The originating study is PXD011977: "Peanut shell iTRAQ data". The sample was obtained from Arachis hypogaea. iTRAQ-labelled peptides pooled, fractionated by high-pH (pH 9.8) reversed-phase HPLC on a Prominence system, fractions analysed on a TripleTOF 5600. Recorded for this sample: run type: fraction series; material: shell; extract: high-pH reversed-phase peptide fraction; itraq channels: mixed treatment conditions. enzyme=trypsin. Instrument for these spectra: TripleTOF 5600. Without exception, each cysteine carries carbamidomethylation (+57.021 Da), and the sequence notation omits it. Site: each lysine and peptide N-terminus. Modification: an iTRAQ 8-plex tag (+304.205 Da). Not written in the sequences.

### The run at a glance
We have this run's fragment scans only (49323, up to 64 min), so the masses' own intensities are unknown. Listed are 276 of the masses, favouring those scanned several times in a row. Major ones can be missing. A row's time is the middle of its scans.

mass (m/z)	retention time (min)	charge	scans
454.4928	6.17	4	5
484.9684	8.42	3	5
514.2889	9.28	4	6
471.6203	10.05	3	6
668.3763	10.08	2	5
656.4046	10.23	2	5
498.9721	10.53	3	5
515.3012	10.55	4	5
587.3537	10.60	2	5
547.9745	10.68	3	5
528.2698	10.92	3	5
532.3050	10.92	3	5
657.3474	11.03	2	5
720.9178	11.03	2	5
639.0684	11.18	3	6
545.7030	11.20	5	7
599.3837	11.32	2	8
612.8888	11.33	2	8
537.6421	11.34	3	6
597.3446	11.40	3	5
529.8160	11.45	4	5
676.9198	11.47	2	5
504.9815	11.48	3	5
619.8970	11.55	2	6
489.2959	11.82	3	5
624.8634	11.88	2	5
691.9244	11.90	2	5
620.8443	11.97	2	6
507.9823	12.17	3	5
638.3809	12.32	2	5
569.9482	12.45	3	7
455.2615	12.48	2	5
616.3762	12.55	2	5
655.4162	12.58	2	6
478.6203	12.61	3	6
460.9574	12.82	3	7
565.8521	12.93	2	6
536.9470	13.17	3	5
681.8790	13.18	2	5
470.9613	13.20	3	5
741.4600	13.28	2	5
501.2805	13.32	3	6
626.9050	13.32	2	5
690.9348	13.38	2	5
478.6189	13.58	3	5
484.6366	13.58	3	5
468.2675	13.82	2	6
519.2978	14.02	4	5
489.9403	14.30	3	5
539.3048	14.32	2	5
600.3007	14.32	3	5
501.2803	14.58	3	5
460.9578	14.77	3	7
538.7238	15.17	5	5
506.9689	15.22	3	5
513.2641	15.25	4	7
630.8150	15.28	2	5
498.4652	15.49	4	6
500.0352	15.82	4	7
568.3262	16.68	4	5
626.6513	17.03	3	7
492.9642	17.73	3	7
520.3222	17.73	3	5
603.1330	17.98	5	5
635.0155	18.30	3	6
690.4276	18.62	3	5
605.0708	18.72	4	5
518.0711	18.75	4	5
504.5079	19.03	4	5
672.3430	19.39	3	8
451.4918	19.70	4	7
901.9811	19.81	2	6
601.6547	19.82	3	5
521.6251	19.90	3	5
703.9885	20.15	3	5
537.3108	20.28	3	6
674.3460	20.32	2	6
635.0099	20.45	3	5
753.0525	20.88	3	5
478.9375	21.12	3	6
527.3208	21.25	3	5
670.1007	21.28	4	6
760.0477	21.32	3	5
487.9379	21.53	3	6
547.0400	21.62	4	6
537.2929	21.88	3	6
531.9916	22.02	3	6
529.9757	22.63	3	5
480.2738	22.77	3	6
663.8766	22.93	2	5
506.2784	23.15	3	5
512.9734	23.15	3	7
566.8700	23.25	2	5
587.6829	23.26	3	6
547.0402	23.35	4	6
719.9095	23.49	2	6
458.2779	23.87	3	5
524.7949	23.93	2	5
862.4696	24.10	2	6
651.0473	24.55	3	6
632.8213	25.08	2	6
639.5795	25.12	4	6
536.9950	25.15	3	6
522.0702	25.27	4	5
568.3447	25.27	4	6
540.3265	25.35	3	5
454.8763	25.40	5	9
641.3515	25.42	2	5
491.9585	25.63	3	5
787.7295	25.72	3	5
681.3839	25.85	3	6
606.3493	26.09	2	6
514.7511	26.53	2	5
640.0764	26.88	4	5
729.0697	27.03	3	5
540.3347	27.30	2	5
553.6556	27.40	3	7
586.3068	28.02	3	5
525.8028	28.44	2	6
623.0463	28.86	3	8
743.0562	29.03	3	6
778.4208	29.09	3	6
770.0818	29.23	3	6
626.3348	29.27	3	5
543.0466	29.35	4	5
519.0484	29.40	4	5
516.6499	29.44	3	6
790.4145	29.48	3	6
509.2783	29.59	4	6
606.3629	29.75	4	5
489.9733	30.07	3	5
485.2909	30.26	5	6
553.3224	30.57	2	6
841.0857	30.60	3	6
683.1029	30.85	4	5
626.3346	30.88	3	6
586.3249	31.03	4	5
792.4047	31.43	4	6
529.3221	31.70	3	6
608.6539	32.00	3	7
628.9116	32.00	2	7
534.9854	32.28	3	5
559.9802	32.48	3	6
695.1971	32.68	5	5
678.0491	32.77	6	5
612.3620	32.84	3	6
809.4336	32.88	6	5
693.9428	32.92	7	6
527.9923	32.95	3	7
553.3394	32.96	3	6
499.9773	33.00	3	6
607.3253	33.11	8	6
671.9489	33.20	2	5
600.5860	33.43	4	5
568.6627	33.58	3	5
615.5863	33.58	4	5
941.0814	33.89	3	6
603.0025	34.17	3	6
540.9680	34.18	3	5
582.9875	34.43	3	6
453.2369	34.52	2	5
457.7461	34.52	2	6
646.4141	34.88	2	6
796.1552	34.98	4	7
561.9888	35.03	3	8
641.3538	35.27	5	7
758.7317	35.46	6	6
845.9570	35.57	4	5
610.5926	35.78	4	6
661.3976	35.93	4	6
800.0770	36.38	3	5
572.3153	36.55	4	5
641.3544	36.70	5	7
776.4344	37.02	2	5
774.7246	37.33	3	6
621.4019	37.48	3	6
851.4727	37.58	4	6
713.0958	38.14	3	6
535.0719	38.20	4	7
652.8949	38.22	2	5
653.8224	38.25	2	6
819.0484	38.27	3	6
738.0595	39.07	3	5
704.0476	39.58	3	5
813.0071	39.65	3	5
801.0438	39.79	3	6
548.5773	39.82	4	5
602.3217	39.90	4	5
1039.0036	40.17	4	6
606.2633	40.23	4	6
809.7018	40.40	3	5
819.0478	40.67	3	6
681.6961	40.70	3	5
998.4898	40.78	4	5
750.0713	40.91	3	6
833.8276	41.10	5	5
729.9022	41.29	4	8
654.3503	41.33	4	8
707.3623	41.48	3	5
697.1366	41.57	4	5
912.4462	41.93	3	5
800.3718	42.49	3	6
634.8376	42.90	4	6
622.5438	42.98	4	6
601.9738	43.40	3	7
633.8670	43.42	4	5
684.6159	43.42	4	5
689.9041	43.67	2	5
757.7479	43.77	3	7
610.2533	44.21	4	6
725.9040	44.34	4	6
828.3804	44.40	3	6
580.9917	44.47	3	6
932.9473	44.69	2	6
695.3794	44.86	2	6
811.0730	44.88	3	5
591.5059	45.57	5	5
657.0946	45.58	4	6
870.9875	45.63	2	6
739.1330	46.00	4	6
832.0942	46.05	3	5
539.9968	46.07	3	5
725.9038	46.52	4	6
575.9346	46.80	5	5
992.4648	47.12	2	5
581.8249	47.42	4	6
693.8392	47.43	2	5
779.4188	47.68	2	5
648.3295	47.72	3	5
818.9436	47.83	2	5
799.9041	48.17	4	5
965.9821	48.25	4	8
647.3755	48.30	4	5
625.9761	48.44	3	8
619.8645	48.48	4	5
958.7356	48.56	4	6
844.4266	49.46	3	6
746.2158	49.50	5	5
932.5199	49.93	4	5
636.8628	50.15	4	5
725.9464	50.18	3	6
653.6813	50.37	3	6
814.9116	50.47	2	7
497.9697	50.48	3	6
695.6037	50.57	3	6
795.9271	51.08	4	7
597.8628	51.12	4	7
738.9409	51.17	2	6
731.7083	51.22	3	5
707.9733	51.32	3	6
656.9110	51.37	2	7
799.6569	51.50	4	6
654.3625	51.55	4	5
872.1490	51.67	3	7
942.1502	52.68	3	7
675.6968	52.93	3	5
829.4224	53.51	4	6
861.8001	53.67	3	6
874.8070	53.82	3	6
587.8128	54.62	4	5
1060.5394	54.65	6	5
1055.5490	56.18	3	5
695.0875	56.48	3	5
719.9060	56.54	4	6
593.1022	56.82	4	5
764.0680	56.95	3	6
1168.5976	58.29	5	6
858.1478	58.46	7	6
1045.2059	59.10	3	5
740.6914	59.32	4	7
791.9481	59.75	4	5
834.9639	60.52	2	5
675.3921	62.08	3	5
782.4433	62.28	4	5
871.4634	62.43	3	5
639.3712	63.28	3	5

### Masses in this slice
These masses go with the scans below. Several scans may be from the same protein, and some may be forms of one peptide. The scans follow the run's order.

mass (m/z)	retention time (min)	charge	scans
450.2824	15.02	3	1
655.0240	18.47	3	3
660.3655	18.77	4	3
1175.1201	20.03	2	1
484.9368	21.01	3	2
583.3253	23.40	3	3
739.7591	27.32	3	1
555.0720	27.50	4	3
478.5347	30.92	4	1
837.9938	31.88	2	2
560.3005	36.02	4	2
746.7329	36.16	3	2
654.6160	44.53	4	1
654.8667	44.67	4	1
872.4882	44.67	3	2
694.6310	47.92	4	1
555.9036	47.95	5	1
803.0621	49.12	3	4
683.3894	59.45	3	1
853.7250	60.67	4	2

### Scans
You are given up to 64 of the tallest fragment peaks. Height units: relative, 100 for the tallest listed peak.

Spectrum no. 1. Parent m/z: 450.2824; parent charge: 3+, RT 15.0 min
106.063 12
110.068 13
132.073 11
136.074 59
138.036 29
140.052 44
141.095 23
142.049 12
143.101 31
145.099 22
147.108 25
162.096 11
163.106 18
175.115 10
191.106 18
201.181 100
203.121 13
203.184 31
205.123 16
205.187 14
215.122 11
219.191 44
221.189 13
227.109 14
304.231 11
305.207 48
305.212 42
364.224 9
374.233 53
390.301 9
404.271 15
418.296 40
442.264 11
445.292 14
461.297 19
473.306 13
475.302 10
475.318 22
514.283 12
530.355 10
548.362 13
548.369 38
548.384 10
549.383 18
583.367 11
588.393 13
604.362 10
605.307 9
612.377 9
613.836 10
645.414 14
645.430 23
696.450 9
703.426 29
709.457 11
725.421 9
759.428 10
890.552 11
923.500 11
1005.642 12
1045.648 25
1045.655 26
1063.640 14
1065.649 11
Peak assignments: 305.212 -> intact tag, 390.301 -> a1, 418.296 -> b1, 475.318 -> b2, 548.369 -> y2, 588.393 -> b3, 645.430 -> y3, 703.426 -> b4
Candidate peptides:
1. LGIDPPK as its M+1 isotope	0.65

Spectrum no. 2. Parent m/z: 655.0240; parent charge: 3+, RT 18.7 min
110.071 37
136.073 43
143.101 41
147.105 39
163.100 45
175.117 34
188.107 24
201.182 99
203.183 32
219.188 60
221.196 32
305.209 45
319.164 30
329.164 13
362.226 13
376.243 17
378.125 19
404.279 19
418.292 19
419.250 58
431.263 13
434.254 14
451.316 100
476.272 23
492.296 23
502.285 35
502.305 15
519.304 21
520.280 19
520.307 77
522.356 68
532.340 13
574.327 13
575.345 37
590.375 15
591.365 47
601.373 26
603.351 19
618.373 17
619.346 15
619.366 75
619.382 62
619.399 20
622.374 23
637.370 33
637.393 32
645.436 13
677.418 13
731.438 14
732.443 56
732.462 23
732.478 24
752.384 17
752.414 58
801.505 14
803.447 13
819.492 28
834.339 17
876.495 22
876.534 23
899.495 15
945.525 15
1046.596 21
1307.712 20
Peak assignments: 419.250 -> b1, 451.316 -> y1, 502.285 -> b2-H2O, 520.307 -> b2, 522.356 -> y2, 591.365 -> a3, 619.366 -> b3, 637.393 -> y3, 732.462 -> b4, 752.414 -> y4, 819.492 -> b5, 876.495 -> b6, 899.495 -> y5, 945.525 -> b7-H2O, 1046.596 -> b8-H2O
Candidate peptides:
1. NTVLSGSTFDDAK	0.99

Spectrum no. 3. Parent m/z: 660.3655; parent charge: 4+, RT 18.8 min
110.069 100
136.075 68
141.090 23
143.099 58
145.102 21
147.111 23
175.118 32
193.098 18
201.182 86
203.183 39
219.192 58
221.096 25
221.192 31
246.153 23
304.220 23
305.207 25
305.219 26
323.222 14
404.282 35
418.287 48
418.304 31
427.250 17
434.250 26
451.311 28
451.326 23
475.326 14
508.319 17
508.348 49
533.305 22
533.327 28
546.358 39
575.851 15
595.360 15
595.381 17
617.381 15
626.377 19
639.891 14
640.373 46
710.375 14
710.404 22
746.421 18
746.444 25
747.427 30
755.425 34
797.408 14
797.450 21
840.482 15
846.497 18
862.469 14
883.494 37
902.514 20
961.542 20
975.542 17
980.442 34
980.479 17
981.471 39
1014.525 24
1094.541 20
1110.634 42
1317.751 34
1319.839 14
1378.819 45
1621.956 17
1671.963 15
Peak assignments: 136.075 -> imm(Y), 418.304 -> b1, 451.311 -> y1, 508.348 -> y2, 595.381 -> y3, 639.891 -> b6^2+, 710.404 -> y4, 746.421 -> b8-NH3^2+, 797.450 -> y5, 1621.956 -> b9
Candidate peptides:
1. INGKQEVMIGYSDSGK	0.90

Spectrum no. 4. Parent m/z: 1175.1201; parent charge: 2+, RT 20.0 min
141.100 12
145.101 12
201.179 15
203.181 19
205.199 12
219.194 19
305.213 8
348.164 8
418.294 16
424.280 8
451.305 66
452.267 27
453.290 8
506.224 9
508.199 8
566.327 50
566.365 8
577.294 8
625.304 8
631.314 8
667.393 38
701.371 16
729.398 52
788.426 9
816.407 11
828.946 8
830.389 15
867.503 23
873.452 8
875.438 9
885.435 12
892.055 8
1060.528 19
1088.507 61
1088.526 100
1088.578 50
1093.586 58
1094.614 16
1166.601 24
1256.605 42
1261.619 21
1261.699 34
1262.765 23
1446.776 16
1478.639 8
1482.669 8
Peak assignments: 305.213 -> intact tag, 424.280 -> a1, 566.327 -> b2, 667.393 -> y3, 729.398 -> b3, 788.426 -> a4, 816.407 -> b4, 867.503 -> y5, 885.435 -> b5-H2O, 1060.528 -> a7, 1088.526 -> b7, 1093.586 -> y7, 1166.601 -> prec-NH3^2+, 1256.605 -> b9, 1261.699 -> y9, 1446.776 -> y11
Candidate peptides:
1. FNYSSGQPAPESITDK	0.99

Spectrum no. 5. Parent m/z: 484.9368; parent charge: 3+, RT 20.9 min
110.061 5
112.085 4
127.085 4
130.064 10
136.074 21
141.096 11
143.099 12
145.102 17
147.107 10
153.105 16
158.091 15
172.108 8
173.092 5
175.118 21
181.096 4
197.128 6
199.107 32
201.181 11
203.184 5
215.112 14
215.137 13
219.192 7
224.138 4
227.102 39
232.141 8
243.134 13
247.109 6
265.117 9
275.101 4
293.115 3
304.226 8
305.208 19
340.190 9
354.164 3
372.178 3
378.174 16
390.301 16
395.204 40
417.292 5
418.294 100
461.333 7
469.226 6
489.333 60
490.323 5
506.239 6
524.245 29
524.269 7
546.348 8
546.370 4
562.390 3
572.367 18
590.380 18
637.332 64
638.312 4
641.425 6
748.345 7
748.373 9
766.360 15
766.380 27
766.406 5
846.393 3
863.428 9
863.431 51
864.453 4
Peak assignments: 136.074 -> imm(Y), 158.091 -> y1-NH3, 173.092 -> AT internal, 175.118 -> y1, 181.096 -> TP-H2O internal, 199.107 -> TP internal, 215.112 -> y2-NH3, 215.137 -> EL-CO internal, 227.102 -> PE internal, 232.141 -> y2, 243.134 -> EL internal, 265.117 -> EY-CO internal, 275.101 -> EY-H2O internal, 293.115 -> EY internal, 354.164 -> ELE-H2O internal, 372.178 -> ELE internal, 378.174 -> y3-NH3, 390.301 -> a1, 395.204 -> y3, 418.294 -> b1, 461.333 -> a2, 469.226 -> PELE internal, 489.333 -> b2, 506.239 -> y4-H2O, 524.245 -> y4, 562.390 -> a3, 572.367 -> b3-H2O, 590.380 -> b3, 637.332 -> y5, 748.373 -> y6-H2O, 766.380 -> y6, 846.393 -> y7-NH3, 863.428 -> y7
Candidate peptides:
1. LATPELEYGR	0.99

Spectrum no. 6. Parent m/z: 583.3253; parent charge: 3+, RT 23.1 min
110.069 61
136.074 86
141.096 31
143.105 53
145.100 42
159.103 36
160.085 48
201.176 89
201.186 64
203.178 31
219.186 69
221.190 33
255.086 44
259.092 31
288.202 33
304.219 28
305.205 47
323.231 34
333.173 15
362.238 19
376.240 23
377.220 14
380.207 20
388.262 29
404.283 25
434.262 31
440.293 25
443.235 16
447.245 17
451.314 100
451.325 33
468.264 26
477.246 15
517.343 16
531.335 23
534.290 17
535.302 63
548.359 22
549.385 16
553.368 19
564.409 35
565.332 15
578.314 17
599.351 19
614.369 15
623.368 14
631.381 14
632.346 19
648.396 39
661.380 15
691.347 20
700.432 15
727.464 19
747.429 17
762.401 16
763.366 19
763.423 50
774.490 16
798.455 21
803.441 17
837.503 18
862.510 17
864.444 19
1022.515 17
Peak assignments: none
Candidate peptides: no reliable match

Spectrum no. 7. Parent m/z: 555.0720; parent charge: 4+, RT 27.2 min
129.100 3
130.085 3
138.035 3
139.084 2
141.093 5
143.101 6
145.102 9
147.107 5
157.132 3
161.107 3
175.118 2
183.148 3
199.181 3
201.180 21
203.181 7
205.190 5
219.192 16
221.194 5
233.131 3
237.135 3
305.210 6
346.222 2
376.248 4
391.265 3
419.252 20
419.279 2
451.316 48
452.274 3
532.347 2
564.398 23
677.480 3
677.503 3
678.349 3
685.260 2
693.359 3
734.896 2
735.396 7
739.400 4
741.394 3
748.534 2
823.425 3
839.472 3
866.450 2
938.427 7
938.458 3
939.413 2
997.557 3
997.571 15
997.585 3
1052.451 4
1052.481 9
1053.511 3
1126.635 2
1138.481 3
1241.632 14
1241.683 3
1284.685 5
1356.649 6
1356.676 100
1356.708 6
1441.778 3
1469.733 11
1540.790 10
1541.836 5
Peak assignments: 305.210 -> intact tag, 391.265 -> a1, 419.252 -> b1, 451.316 -> y1, 564.398 -> y2, 677.480 -> y3, 685.260 -> PLDEDD internal, 748.534 -> y4, 997.571 -> b6, 1126.635 -> b7, 1241.632 -> b8, 1356.676 -> b9, 1469.733 -> b10, 1540.790 -> b11
Candidate peptides:
1. NPRPLDEDDIALLK	0.99

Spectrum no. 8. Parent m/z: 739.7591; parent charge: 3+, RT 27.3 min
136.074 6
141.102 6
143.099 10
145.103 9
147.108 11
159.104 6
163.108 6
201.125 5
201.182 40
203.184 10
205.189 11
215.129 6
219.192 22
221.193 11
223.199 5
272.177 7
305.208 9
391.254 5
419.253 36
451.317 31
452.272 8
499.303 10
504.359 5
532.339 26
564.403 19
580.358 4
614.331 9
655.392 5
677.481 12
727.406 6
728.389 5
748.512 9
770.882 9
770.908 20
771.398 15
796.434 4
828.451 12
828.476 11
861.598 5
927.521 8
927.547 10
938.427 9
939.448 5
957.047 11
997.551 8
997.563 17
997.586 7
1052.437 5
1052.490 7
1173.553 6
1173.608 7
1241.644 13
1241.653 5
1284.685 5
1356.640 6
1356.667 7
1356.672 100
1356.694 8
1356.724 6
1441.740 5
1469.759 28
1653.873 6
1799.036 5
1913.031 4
Same neutral mass as scan 7, at another charge and at about the same time. Shared peaks include scan 7's b1, b6, b8, b9, b10, y1, y2 and y3.
Peak assignments: 391.254 -> a1, 419.253 -> b1, 451.317 -> y1, 564.403 -> y2, 655.392 -> b3-NH3, 677.481 -> y3, 748.512 -> y4, 770.908 -> b11^2+, 861.598 -> y5, 997.563 -> b6, 1241.644 -> b8, 1356.672 -> b9, 1469.759 -> b10, 1653.873 -> b12, 1799.036 -> y13
Candidate peptides:
1. NPRPLDEDDIALLK	0.99

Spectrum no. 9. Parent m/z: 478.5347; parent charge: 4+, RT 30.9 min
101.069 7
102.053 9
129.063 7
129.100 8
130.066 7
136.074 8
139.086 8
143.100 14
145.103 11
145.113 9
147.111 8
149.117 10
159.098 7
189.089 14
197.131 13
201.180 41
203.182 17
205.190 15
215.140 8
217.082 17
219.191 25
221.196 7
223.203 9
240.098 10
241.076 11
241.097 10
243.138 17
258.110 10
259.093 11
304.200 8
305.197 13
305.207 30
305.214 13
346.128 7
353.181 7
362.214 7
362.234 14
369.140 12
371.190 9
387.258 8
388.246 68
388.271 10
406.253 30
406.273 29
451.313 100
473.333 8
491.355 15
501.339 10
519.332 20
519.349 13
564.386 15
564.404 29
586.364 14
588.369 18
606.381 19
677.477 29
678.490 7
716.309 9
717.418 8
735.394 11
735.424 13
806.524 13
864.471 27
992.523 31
Peak assignments: 305.214 -> intact tag, 346.128 -> SEE internal, 406.253 -> b1, 451.313 -> y1, 491.355 -> a2, 501.339 -> b2-H2O, 519.349 -> b2, 564.404 -> y2, 588.369 -> b3-H2O, 606.381 -> b3, 677.477 -> y3, 717.418 -> b4-H2O, 735.424 -> b4, 806.524 -> y4, 864.471 -> b5, 992.523 -> b6
Candidate peptides:
1. TISEEQLELLK	0.99

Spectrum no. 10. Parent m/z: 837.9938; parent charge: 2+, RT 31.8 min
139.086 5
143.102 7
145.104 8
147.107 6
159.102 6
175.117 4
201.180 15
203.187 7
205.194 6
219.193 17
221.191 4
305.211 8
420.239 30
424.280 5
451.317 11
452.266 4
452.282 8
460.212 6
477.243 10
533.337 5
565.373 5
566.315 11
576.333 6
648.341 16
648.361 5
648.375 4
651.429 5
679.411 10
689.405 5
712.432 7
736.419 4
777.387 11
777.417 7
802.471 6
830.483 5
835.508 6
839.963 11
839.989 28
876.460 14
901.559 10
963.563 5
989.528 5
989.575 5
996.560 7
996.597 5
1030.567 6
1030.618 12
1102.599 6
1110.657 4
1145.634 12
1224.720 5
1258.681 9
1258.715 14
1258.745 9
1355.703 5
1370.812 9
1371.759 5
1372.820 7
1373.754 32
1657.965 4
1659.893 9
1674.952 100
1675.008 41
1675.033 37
Peak assignments: 305.211 -> intact tag, 424.280 -> a1, 451.317 -> y1, 452.282 -> b1, 566.315 -> b2, 679.411 -> b3, 712.432 -> y4, 736.419 -> b4, 835.508 -> b5, 963.563 -> b6, 996.560 -> y7
Candidate peptides:
1. FNIGVQFGGK	0.90

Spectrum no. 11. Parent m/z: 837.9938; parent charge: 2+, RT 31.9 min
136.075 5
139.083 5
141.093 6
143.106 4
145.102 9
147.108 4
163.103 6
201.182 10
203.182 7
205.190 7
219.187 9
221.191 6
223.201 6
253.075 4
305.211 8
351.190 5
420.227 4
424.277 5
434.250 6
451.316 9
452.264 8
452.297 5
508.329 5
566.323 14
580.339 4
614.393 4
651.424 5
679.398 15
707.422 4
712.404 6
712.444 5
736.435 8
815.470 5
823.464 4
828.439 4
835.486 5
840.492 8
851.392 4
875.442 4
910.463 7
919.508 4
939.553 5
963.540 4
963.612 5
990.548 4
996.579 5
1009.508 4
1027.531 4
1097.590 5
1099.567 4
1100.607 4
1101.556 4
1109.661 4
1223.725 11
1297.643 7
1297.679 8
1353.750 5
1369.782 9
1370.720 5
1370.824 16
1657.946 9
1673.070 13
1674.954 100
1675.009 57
The same precursor as scan 10 and at about the same time. Shared peaks include scan 10's b2, b3, b4, y1 and y7.
Peak assignments: 305.211 -> intact tag, 451.316 -> y1, 566.323 -> b2, 651.424 -> a3, 679.398 -> b3, 736.435 -> b4, 823.464 -> y5-NH3, 835.486 -> b5, 840.492 -> y5, 939.553 -> y6, 963.540 -> b6, 996.579 -> y7, 1109.661 -> y8, 1223.725 -> y9
Candidate peptides:
1. FNIGVQFGGK	0.99

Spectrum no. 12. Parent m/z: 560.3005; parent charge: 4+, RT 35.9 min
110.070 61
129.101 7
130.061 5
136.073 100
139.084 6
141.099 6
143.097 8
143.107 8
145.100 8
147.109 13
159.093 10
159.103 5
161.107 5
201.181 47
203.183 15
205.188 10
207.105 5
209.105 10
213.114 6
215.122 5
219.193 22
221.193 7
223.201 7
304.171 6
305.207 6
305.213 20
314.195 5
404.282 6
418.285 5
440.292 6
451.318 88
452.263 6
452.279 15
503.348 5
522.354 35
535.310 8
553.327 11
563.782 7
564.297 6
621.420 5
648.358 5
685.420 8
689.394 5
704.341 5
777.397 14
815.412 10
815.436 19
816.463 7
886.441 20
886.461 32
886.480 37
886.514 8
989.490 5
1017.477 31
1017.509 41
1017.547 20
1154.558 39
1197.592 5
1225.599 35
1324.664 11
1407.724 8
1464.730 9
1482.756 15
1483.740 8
Peak assignments: 110.070 -> imm(H), 136.073 -> imm(Y), 209.105 -> HA internal, 305.213 -> intact tag, 451.318 -> y1, 452.279 -> b1, 522.354 -> y2, 535.310 -> b2-H2O, 553.327 -> b2, 685.420 -> y3, 777.397 -> b12^2+, 815.436 -> b4, 886.461 -> b5, 1017.509 -> b6, 1154.558 -> b7, 1225.599 -> b8, 1324.664 -> b9, 1407.724 -> b10-H2O, 1464.730 -> b11-H2O, 1482.756 -> b11
Candidate peptides:
1. FTFDAMHAVTGAYAK	0.99

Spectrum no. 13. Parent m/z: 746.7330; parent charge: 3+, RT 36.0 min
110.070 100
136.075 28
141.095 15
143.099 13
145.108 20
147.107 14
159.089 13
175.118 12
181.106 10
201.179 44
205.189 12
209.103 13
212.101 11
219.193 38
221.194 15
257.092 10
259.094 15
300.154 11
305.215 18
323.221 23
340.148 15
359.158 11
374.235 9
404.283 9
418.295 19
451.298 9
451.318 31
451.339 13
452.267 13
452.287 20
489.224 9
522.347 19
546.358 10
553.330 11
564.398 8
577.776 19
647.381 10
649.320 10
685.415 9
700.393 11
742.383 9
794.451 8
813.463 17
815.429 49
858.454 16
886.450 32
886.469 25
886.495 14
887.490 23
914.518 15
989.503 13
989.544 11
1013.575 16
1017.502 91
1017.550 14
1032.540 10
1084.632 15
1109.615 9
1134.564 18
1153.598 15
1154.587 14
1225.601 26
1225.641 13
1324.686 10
Same neutral mass as scan 12, at another charge and at about the same time. Recurring here: that scan's b4, b5, b6, b8, b9, y1, y2 and y3.
Peak assignments: 110.070 -> imm(H), 136.075 -> imm(Y), 209.103 -> HA internal, 305.215 -> intact tag, 451.318 -> y1, 452.287 -> b1, 522.347 -> y2, 553.330 -> b2, 577.776 -> b7^2+, 685.415 -> y3, 700.393 -> b3, 813.463 -> y5, 815.429 -> b4, 886.469 -> b5, 914.518 -> y6, 989.503 -> a6, 1013.575 -> y7, 1017.502 -> b6, 1084.632 -> y8, 1225.601 -> b8, 1324.686 -> b9
Candidate peptides:
1. FTFDAMHAVTGAYAK	0.99

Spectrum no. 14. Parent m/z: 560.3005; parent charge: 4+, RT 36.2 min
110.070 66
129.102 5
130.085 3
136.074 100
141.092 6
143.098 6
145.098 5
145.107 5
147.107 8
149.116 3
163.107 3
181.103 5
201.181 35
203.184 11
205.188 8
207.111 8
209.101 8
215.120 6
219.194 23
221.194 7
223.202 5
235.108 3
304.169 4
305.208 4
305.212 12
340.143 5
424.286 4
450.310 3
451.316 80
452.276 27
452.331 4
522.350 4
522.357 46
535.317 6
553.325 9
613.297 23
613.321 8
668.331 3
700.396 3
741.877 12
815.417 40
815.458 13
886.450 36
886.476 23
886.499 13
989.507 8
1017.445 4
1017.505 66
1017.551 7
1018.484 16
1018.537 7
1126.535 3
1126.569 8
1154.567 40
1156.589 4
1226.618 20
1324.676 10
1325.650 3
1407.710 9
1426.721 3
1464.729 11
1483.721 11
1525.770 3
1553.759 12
The same precursor as scan 12 and at about the same time. Recurring here: scan 12's b2, b4, b5, b6, b7, b9, y1 and y2.
Peak assignments: 110.070 -> imm(H), 136.074 -> imm(Y), 207.111 -> AY-CO internal, 209.101 -> HA internal, 235.108 -> AY internal, 305.212 -> intact tag, 340.143 -> AMH internal, 424.286 -> a1, 451.316 -> y1, 452.276 -> b1, 522.357 -> y2, 535.317 -> b2-H2O, 553.325 -> b2, 613.297 -> b8^2+, 700.396 -> b3, 741.877 -> b11^2+, 815.417 -> b4, 886.450 -> b5, 989.507 -> a6, 1017.505 -> b6, 1154.567 -> b7, 1324.676 -> b9, 1407.710 -> b10-H2O, 1464.729 -> b11-H2O, 1525.770 -> a12, 1553.759 -> b12
Candidate peptides:
1. FTFDAMHAVTGAYAK	0.99

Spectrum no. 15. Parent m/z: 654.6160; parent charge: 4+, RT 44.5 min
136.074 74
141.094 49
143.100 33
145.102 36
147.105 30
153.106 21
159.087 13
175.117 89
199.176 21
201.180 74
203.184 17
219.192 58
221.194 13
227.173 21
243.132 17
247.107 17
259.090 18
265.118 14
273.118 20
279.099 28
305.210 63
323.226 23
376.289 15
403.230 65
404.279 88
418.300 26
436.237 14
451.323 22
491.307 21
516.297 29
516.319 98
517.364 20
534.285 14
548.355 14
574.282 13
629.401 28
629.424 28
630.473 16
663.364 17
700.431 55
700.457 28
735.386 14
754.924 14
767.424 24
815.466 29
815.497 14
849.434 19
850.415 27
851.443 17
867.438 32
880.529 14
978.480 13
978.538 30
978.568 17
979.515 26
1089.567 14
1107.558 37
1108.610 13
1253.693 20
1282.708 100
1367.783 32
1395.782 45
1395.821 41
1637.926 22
Peak assignments: 136.074 -> imm(Y), 175.117 -> y1, 243.132 -> IE internal, 273.118 -> y2-NH3, 279.099 -> YD internal, 376.289 -> a1, 403.230 -> y3, 404.279 -> b1, 491.307 -> b2, 516.319 -> y4, 629.401 -> y5, 663.364 -> DDK internal, 700.431 -> y6, 735.386 -> b4, 815.466 -> y7, 850.415 -> b5, 978.538 -> y8, 1089.567 -> y9-H2O, 1107.558 -> y9, 1282.708 -> b6, 1395.782 -> b7, 1637.926 -> b9
Candidate peptides:
1. VSEDDKLIEYDALLLDR	0.99

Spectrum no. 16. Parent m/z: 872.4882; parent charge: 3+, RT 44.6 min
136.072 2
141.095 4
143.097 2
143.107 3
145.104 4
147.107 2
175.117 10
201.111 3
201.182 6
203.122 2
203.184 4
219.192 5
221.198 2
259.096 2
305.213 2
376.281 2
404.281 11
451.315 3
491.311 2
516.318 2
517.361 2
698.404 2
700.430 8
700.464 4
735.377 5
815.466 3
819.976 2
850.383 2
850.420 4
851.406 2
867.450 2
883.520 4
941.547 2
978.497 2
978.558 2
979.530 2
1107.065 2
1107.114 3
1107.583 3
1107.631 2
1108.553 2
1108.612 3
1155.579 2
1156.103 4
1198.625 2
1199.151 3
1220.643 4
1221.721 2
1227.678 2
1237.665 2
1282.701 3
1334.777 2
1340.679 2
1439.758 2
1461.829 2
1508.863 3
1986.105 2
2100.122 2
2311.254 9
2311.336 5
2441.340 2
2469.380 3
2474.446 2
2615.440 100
Same neutral mass as scan 15, in a different charge state and at about the same time. The peaks in common include scan 15's b4, b5, b6, y1, y4, y6, y7 and y9.
Peak assignments: 175.117 -> y1, 305.213 -> intact tag, 376.281 -> a1, 404.281 -> b1, 491.311 -> b2, 516.318 -> y4, 698.404 -> b7^2+, 700.430 -> y6, 735.377 -> b4, 815.466 -> y7, 850.420 -> b5, 883.520 -> y12^2+, 1107.114 -> b14^2+, 1107.583 -> y9, 1220.643 -> y10, 1282.701 -> b6, 1508.863 -> b8, 2100.122 -> b13, 2441.340 -> b16, 2615.440 -> prec
Candidate peptides:
1. VSEDDKLIEYDALLLDR	0.99

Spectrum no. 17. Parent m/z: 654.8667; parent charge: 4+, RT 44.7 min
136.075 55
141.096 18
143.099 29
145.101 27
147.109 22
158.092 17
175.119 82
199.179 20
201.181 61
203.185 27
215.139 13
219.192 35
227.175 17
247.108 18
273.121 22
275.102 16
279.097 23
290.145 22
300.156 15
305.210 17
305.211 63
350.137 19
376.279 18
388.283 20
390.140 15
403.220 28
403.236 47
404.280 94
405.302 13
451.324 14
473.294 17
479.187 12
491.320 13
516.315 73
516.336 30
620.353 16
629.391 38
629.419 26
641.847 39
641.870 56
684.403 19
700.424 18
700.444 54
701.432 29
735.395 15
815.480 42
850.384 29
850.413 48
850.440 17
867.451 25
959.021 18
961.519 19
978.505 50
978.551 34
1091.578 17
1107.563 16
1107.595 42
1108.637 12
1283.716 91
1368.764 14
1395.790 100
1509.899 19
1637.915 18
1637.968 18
Peak assignments: 136.075 -> imm(Y), 158.092 -> y1-NH3, 175.119 -> y1, 199.179 -> LI-CO internal, 227.175 -> LI internal, 273.121 -> y2-NH3, 279.097 -> YD internal, 290.145 -> y2, 300.156 -> DAL internal, 305.211 -> intact tag, 350.137 -> YDA internal, 376.279 -> a1, 403.236 -> y3, 404.280 -> b1, 473.294 -> b2-H2O, 491.320 -> b2, 516.315 -> y4, 620.353 -> b3, 629.391 -> y5, 641.870 -> b6^2+, 700.444 -> y6, 735.395 -> b4, 850.413 -> b5, 1107.563 -> y9, 1395.790 -> b7, 1637.915 -> b9
Candidate peptides:
1. VSEDDKLIEYDALLLDR as its M+1 isotope	0.99

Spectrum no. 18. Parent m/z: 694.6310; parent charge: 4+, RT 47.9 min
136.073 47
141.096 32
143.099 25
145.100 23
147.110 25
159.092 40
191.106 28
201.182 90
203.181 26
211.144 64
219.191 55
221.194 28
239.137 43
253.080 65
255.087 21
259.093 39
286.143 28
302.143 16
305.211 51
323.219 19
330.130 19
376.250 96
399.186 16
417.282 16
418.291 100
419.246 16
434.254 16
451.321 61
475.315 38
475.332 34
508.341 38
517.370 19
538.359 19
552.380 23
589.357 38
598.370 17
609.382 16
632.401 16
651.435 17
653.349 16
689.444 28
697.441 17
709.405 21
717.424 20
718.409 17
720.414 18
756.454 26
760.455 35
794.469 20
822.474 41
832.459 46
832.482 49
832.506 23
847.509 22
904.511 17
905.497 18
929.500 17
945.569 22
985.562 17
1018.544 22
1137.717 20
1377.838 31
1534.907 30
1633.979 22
Peak assignments: 305.211 -> intact tag, 376.250 -> b1, 451.321 -> y1, 475.315 -> b2, 589.357 -> b3, 653.349 -> y15^3+, 717.424 -> b4, 760.455 -> y4, 929.500 -> b6-H2O, 985.562 -> y6-NH3, 1018.544 -> b7
Candidate peptides:
1. AVNQTEAVDVAEEILEAHTK	0.90

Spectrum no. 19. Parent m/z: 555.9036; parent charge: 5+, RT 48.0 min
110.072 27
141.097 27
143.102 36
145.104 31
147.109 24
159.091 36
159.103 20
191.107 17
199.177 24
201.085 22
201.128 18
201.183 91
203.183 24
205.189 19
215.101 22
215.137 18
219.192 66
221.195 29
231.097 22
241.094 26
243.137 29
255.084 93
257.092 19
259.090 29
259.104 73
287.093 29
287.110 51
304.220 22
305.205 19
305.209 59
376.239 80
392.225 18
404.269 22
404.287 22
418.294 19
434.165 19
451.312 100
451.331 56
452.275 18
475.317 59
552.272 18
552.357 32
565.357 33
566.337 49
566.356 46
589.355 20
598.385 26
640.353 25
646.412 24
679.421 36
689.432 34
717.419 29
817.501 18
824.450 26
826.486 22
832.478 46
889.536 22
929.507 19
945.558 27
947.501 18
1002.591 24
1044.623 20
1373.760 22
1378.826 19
The same neutral mass as scan 18, at another charge and at about the same time. The peaks in common include scan 18's b2, b3, b4 and y1.
Peak assignments: 110.072 -> imm(H), 305.209 -> intact tag, 451.312 -> y1, 475.317 -> b2, 552.357 -> y2, 589.355 -> b3, 689.432 -> y3, 717.419 -> b4, 929.507 -> b6-H2O, 947.501 -> b6, 1002.591 -> y6, 1373.760 -> y9
Candidate peptides:
1. AVNQTEAVDVAEEILEAHTK	0.90

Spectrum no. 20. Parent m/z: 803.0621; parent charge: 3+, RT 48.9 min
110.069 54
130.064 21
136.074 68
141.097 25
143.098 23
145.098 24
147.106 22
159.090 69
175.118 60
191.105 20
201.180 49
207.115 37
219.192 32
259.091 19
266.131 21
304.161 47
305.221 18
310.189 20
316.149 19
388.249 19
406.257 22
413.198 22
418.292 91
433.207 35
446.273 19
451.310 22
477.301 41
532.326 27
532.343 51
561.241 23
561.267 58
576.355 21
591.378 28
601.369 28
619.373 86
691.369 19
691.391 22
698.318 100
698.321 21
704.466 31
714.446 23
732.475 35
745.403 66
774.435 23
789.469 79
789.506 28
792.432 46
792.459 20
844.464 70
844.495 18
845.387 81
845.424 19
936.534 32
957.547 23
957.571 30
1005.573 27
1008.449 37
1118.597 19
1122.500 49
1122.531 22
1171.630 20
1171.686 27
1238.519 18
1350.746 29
Peak assignments: 110.069 -> imm(H), 136.074 -> imm(Y), 175.118 -> y1, 259.091 -> EE internal, 304.161 -> y2, 418.292 -> b1, 433.207 -> y3, 532.343 -> b2, 561.267 -> y4, 591.378 -> a3, 601.369 -> b3-H2O, 619.373 -> b3, 698.321 -> y5, 714.446 -> b4-H2O, 789.469 -> b5, 845.387 -> y6, 936.534 -> b6, 1005.573 -> b7-H2O, 1008.449 -> y7, 1122.500 -> y8
Candidate peptides:
1. LNSLGFSFDNYFHQEER	0.99

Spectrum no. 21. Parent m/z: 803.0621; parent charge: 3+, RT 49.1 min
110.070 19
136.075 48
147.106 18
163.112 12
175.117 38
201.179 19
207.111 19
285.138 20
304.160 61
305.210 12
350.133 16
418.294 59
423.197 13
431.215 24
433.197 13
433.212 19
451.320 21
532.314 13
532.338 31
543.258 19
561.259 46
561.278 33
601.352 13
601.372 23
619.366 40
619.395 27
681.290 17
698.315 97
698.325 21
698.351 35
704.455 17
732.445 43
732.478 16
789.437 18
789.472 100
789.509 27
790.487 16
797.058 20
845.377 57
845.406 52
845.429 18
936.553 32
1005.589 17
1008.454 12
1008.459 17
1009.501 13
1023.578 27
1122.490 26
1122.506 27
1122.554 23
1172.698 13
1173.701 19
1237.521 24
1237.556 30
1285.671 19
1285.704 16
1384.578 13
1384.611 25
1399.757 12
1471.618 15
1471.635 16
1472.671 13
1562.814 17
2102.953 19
Same precursor as scan 20 and at about the same time. Shared peaks include that scan's y1, y2, y3, y4, y5, y6, y7 and y8.
Peak assignments: 110.070 -> imm(H), 136.075 -> imm(Y), 175.117 -> y1, 304.160 -> y2, 305.210 -> intact tag, 350.133 -> SFD internal, 418.294 -> b1, 423.197 -> y6^2+, 433.197 -> y3, 532.338 -> b2, 543.258 -> y4-H2O, 561.259 -> y4, 601.352 -> b3-H2O, 619.366 -> b3, 681.290 -> y5-NH3, 698.325 -> y5, 704.455 -> a4, 732.445 -> b4, 789.472 -> b5, 797.058 -> prec-H2O^3+, 845.377 -> y6, 936.553 -> b6, 1008.454 -> y7, 1023.578 -> b7, 1122.490 -> y8, 1237.521 -> y9, 1285.671 -> b9, 1384.578 -> y10, 1471.618 -> y11
Candidate peptides:
1. LNSLGFSFDNYFHQEER	0.99

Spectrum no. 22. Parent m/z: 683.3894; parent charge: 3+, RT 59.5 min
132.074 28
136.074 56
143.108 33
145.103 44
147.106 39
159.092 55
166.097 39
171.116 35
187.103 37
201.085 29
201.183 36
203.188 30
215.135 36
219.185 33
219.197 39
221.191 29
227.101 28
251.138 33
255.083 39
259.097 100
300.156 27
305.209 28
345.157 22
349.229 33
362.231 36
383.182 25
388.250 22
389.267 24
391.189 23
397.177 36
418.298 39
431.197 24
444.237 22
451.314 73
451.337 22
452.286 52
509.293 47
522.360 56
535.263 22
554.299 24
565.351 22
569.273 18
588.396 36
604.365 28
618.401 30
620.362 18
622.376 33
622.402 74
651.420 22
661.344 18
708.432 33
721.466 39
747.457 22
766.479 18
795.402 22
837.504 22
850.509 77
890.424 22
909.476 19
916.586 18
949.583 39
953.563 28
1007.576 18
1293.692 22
Peak assignments: 136.074 -> imm(Y), 159.092 -> imm(W), 451.314 -> y1, 452.286 -> b1, 509.293 -> b2, 522.360 -> y2, 604.365 -> b3-H2O, 622.376 -> b3, 708.432 -> y3, 721.466 -> b4, 850.509 -> b5, 949.583 -> b6
Candidate peptides:
1. FGLVEVVYEWAK	0.99

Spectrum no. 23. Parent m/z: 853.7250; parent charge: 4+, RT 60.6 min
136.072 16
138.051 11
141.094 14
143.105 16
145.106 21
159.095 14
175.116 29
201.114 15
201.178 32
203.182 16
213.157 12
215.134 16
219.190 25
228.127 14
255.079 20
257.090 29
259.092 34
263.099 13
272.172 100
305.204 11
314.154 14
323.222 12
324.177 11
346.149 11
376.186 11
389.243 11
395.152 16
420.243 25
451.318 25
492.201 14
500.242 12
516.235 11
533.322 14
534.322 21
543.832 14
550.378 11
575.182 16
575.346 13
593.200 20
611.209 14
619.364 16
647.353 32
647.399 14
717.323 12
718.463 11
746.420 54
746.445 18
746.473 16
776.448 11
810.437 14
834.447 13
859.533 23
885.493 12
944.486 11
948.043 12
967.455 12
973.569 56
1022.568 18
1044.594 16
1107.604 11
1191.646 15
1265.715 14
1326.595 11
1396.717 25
Peak assignments: 175.116 -> y1, 272.172 -> y2, 376.186 -> LFD internal, 420.243 -> b1, 533.322 -> b2, 619.364 -> a3, 746.445 -> b4, 834.447 -> y12^2+, 859.533 -> b5, 973.569 -> b6, 1191.646 -> y7-NH3
Candidate peptides:
1. DLNVLNLFDAVIISSEVGYEKPDPR	0.90

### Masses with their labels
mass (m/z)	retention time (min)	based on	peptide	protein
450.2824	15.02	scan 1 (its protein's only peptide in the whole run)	LGIDPPK as its M+1 isotope (uncertain)	AAA+ ATPase domain-containing protein (A0A445ACR5), if the peptide is right (rests on one peptide)
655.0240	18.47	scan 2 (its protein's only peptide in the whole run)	NTVLSGSTFDDAK	Thylakoid lumenal 17.4 kDa protein (A0A445BSA5) (rests on one peptide)
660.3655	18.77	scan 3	INGKQEVMIGYSDSGK	phosphoenolpyruvate carboxylase (A0A445DYI0)
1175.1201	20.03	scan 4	FNYSSGQPAPESITDK	phosphoglucomutase (alpha-D-glucose-1,6-bisphosphate-dependent) (A0A6B9VF09)
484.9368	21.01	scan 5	LATPELEYGR	phosphoenolpyruvate carboxylase (A0A445DYI0)
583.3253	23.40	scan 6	no label	-
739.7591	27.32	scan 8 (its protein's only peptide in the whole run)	NPRPLDEDDIALLK	AAA+ ATPase domain-containing protein (A0A445ACR5) (rests on one peptide)
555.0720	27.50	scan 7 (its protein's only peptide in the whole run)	NPRPLDEDDIALLK	AAA+ ATPase domain-containing protein (A0A445ACR5) (rests on one peptide)
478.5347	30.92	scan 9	TISEEQLELLK	Alpha-carbonic anhydrase domain-containing protein (A0A445E7P8)
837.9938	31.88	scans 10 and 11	FNIGVQFGGK	Alpha-carbonic anhydrase domain-containing protein (A0A445E7P8)
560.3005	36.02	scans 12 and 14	FTFDAMHAVTGAYAK	phosphoglucomutase (alpha-D-glucose-1,6-bisphosphate-dependent) (A0A6B9VF09)
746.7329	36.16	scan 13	FTFDAMHAVTGAYAK	phosphoglucomutase (alpha-D-glucose-1,6-bisphosphate-dependent) (A0A6B9VF09)
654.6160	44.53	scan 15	VSEDDKLIEYDALLLDR	phosphoenolpyruvate carboxylase (A0A445DYI0)
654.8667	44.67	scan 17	VSEDDKLIEYDALLLDR as its M+1 isotope	phosphoenolpyruvate carboxylase (A0A445DYI0)
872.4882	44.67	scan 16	VSEDDKLIEYDALLLDR	phosphoenolpyruvate carboxylase (A0A445DYI0)
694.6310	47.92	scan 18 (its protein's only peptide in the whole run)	AVNQTEAVDVAEEILEAHTK	1,3-beta-glucan synthase (A0A445CF14) (rests on one peptide)
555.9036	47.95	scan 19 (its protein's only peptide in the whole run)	AVNQTEAVDVAEEILEAHTK	1,3-beta-glucan synthase (A0A445CF14) (rests on one peptide)
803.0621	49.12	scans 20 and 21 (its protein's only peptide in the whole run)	LNSLGFSFDNYFHQEER	Alpha-methyl-mannoside-specific lectin (A0A444XTG3) (rests on one peptide)
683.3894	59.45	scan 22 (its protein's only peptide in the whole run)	FGLVEVVYEWAK	DExH-box ATP-dependent RNA helicase DExH11 (A0A445AN84) (rests on one peptide)
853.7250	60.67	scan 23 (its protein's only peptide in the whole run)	DLNVLNLFDAVIISSEVGYEKPDPR	Haloacid dehalogenase-like hydrolase domain-containing protein 3 (A0A445D5K5) (rests on one peptide)

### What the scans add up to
- Scans 3, 5, 15, 16 and 17: 3 peptides of phosphoenolpyruvate carboxylase (Ahy_A03g014768, A0A445DYI0). These scans cover residues 23-39, 596-611 and 749-758 of its 976 residues.
- Scans 4, 12, 13 and 14: 2 peptides of phosphoglucomutase (alpha-D-glucose-1,6-bisphosphate-dependent) (DS421_19g675230, A0A6B9VF09). These scans cover residues 200-215 and 282-296 of its 628 residues.
- Scans 9, 10 and 11: 2 peptides of Alpha-carbonic anhydrase domain-containing protein (Ahy_A02g005624, A0A445E7P8). These scans cover residues 95-104 and 228-238 of its 270 residues.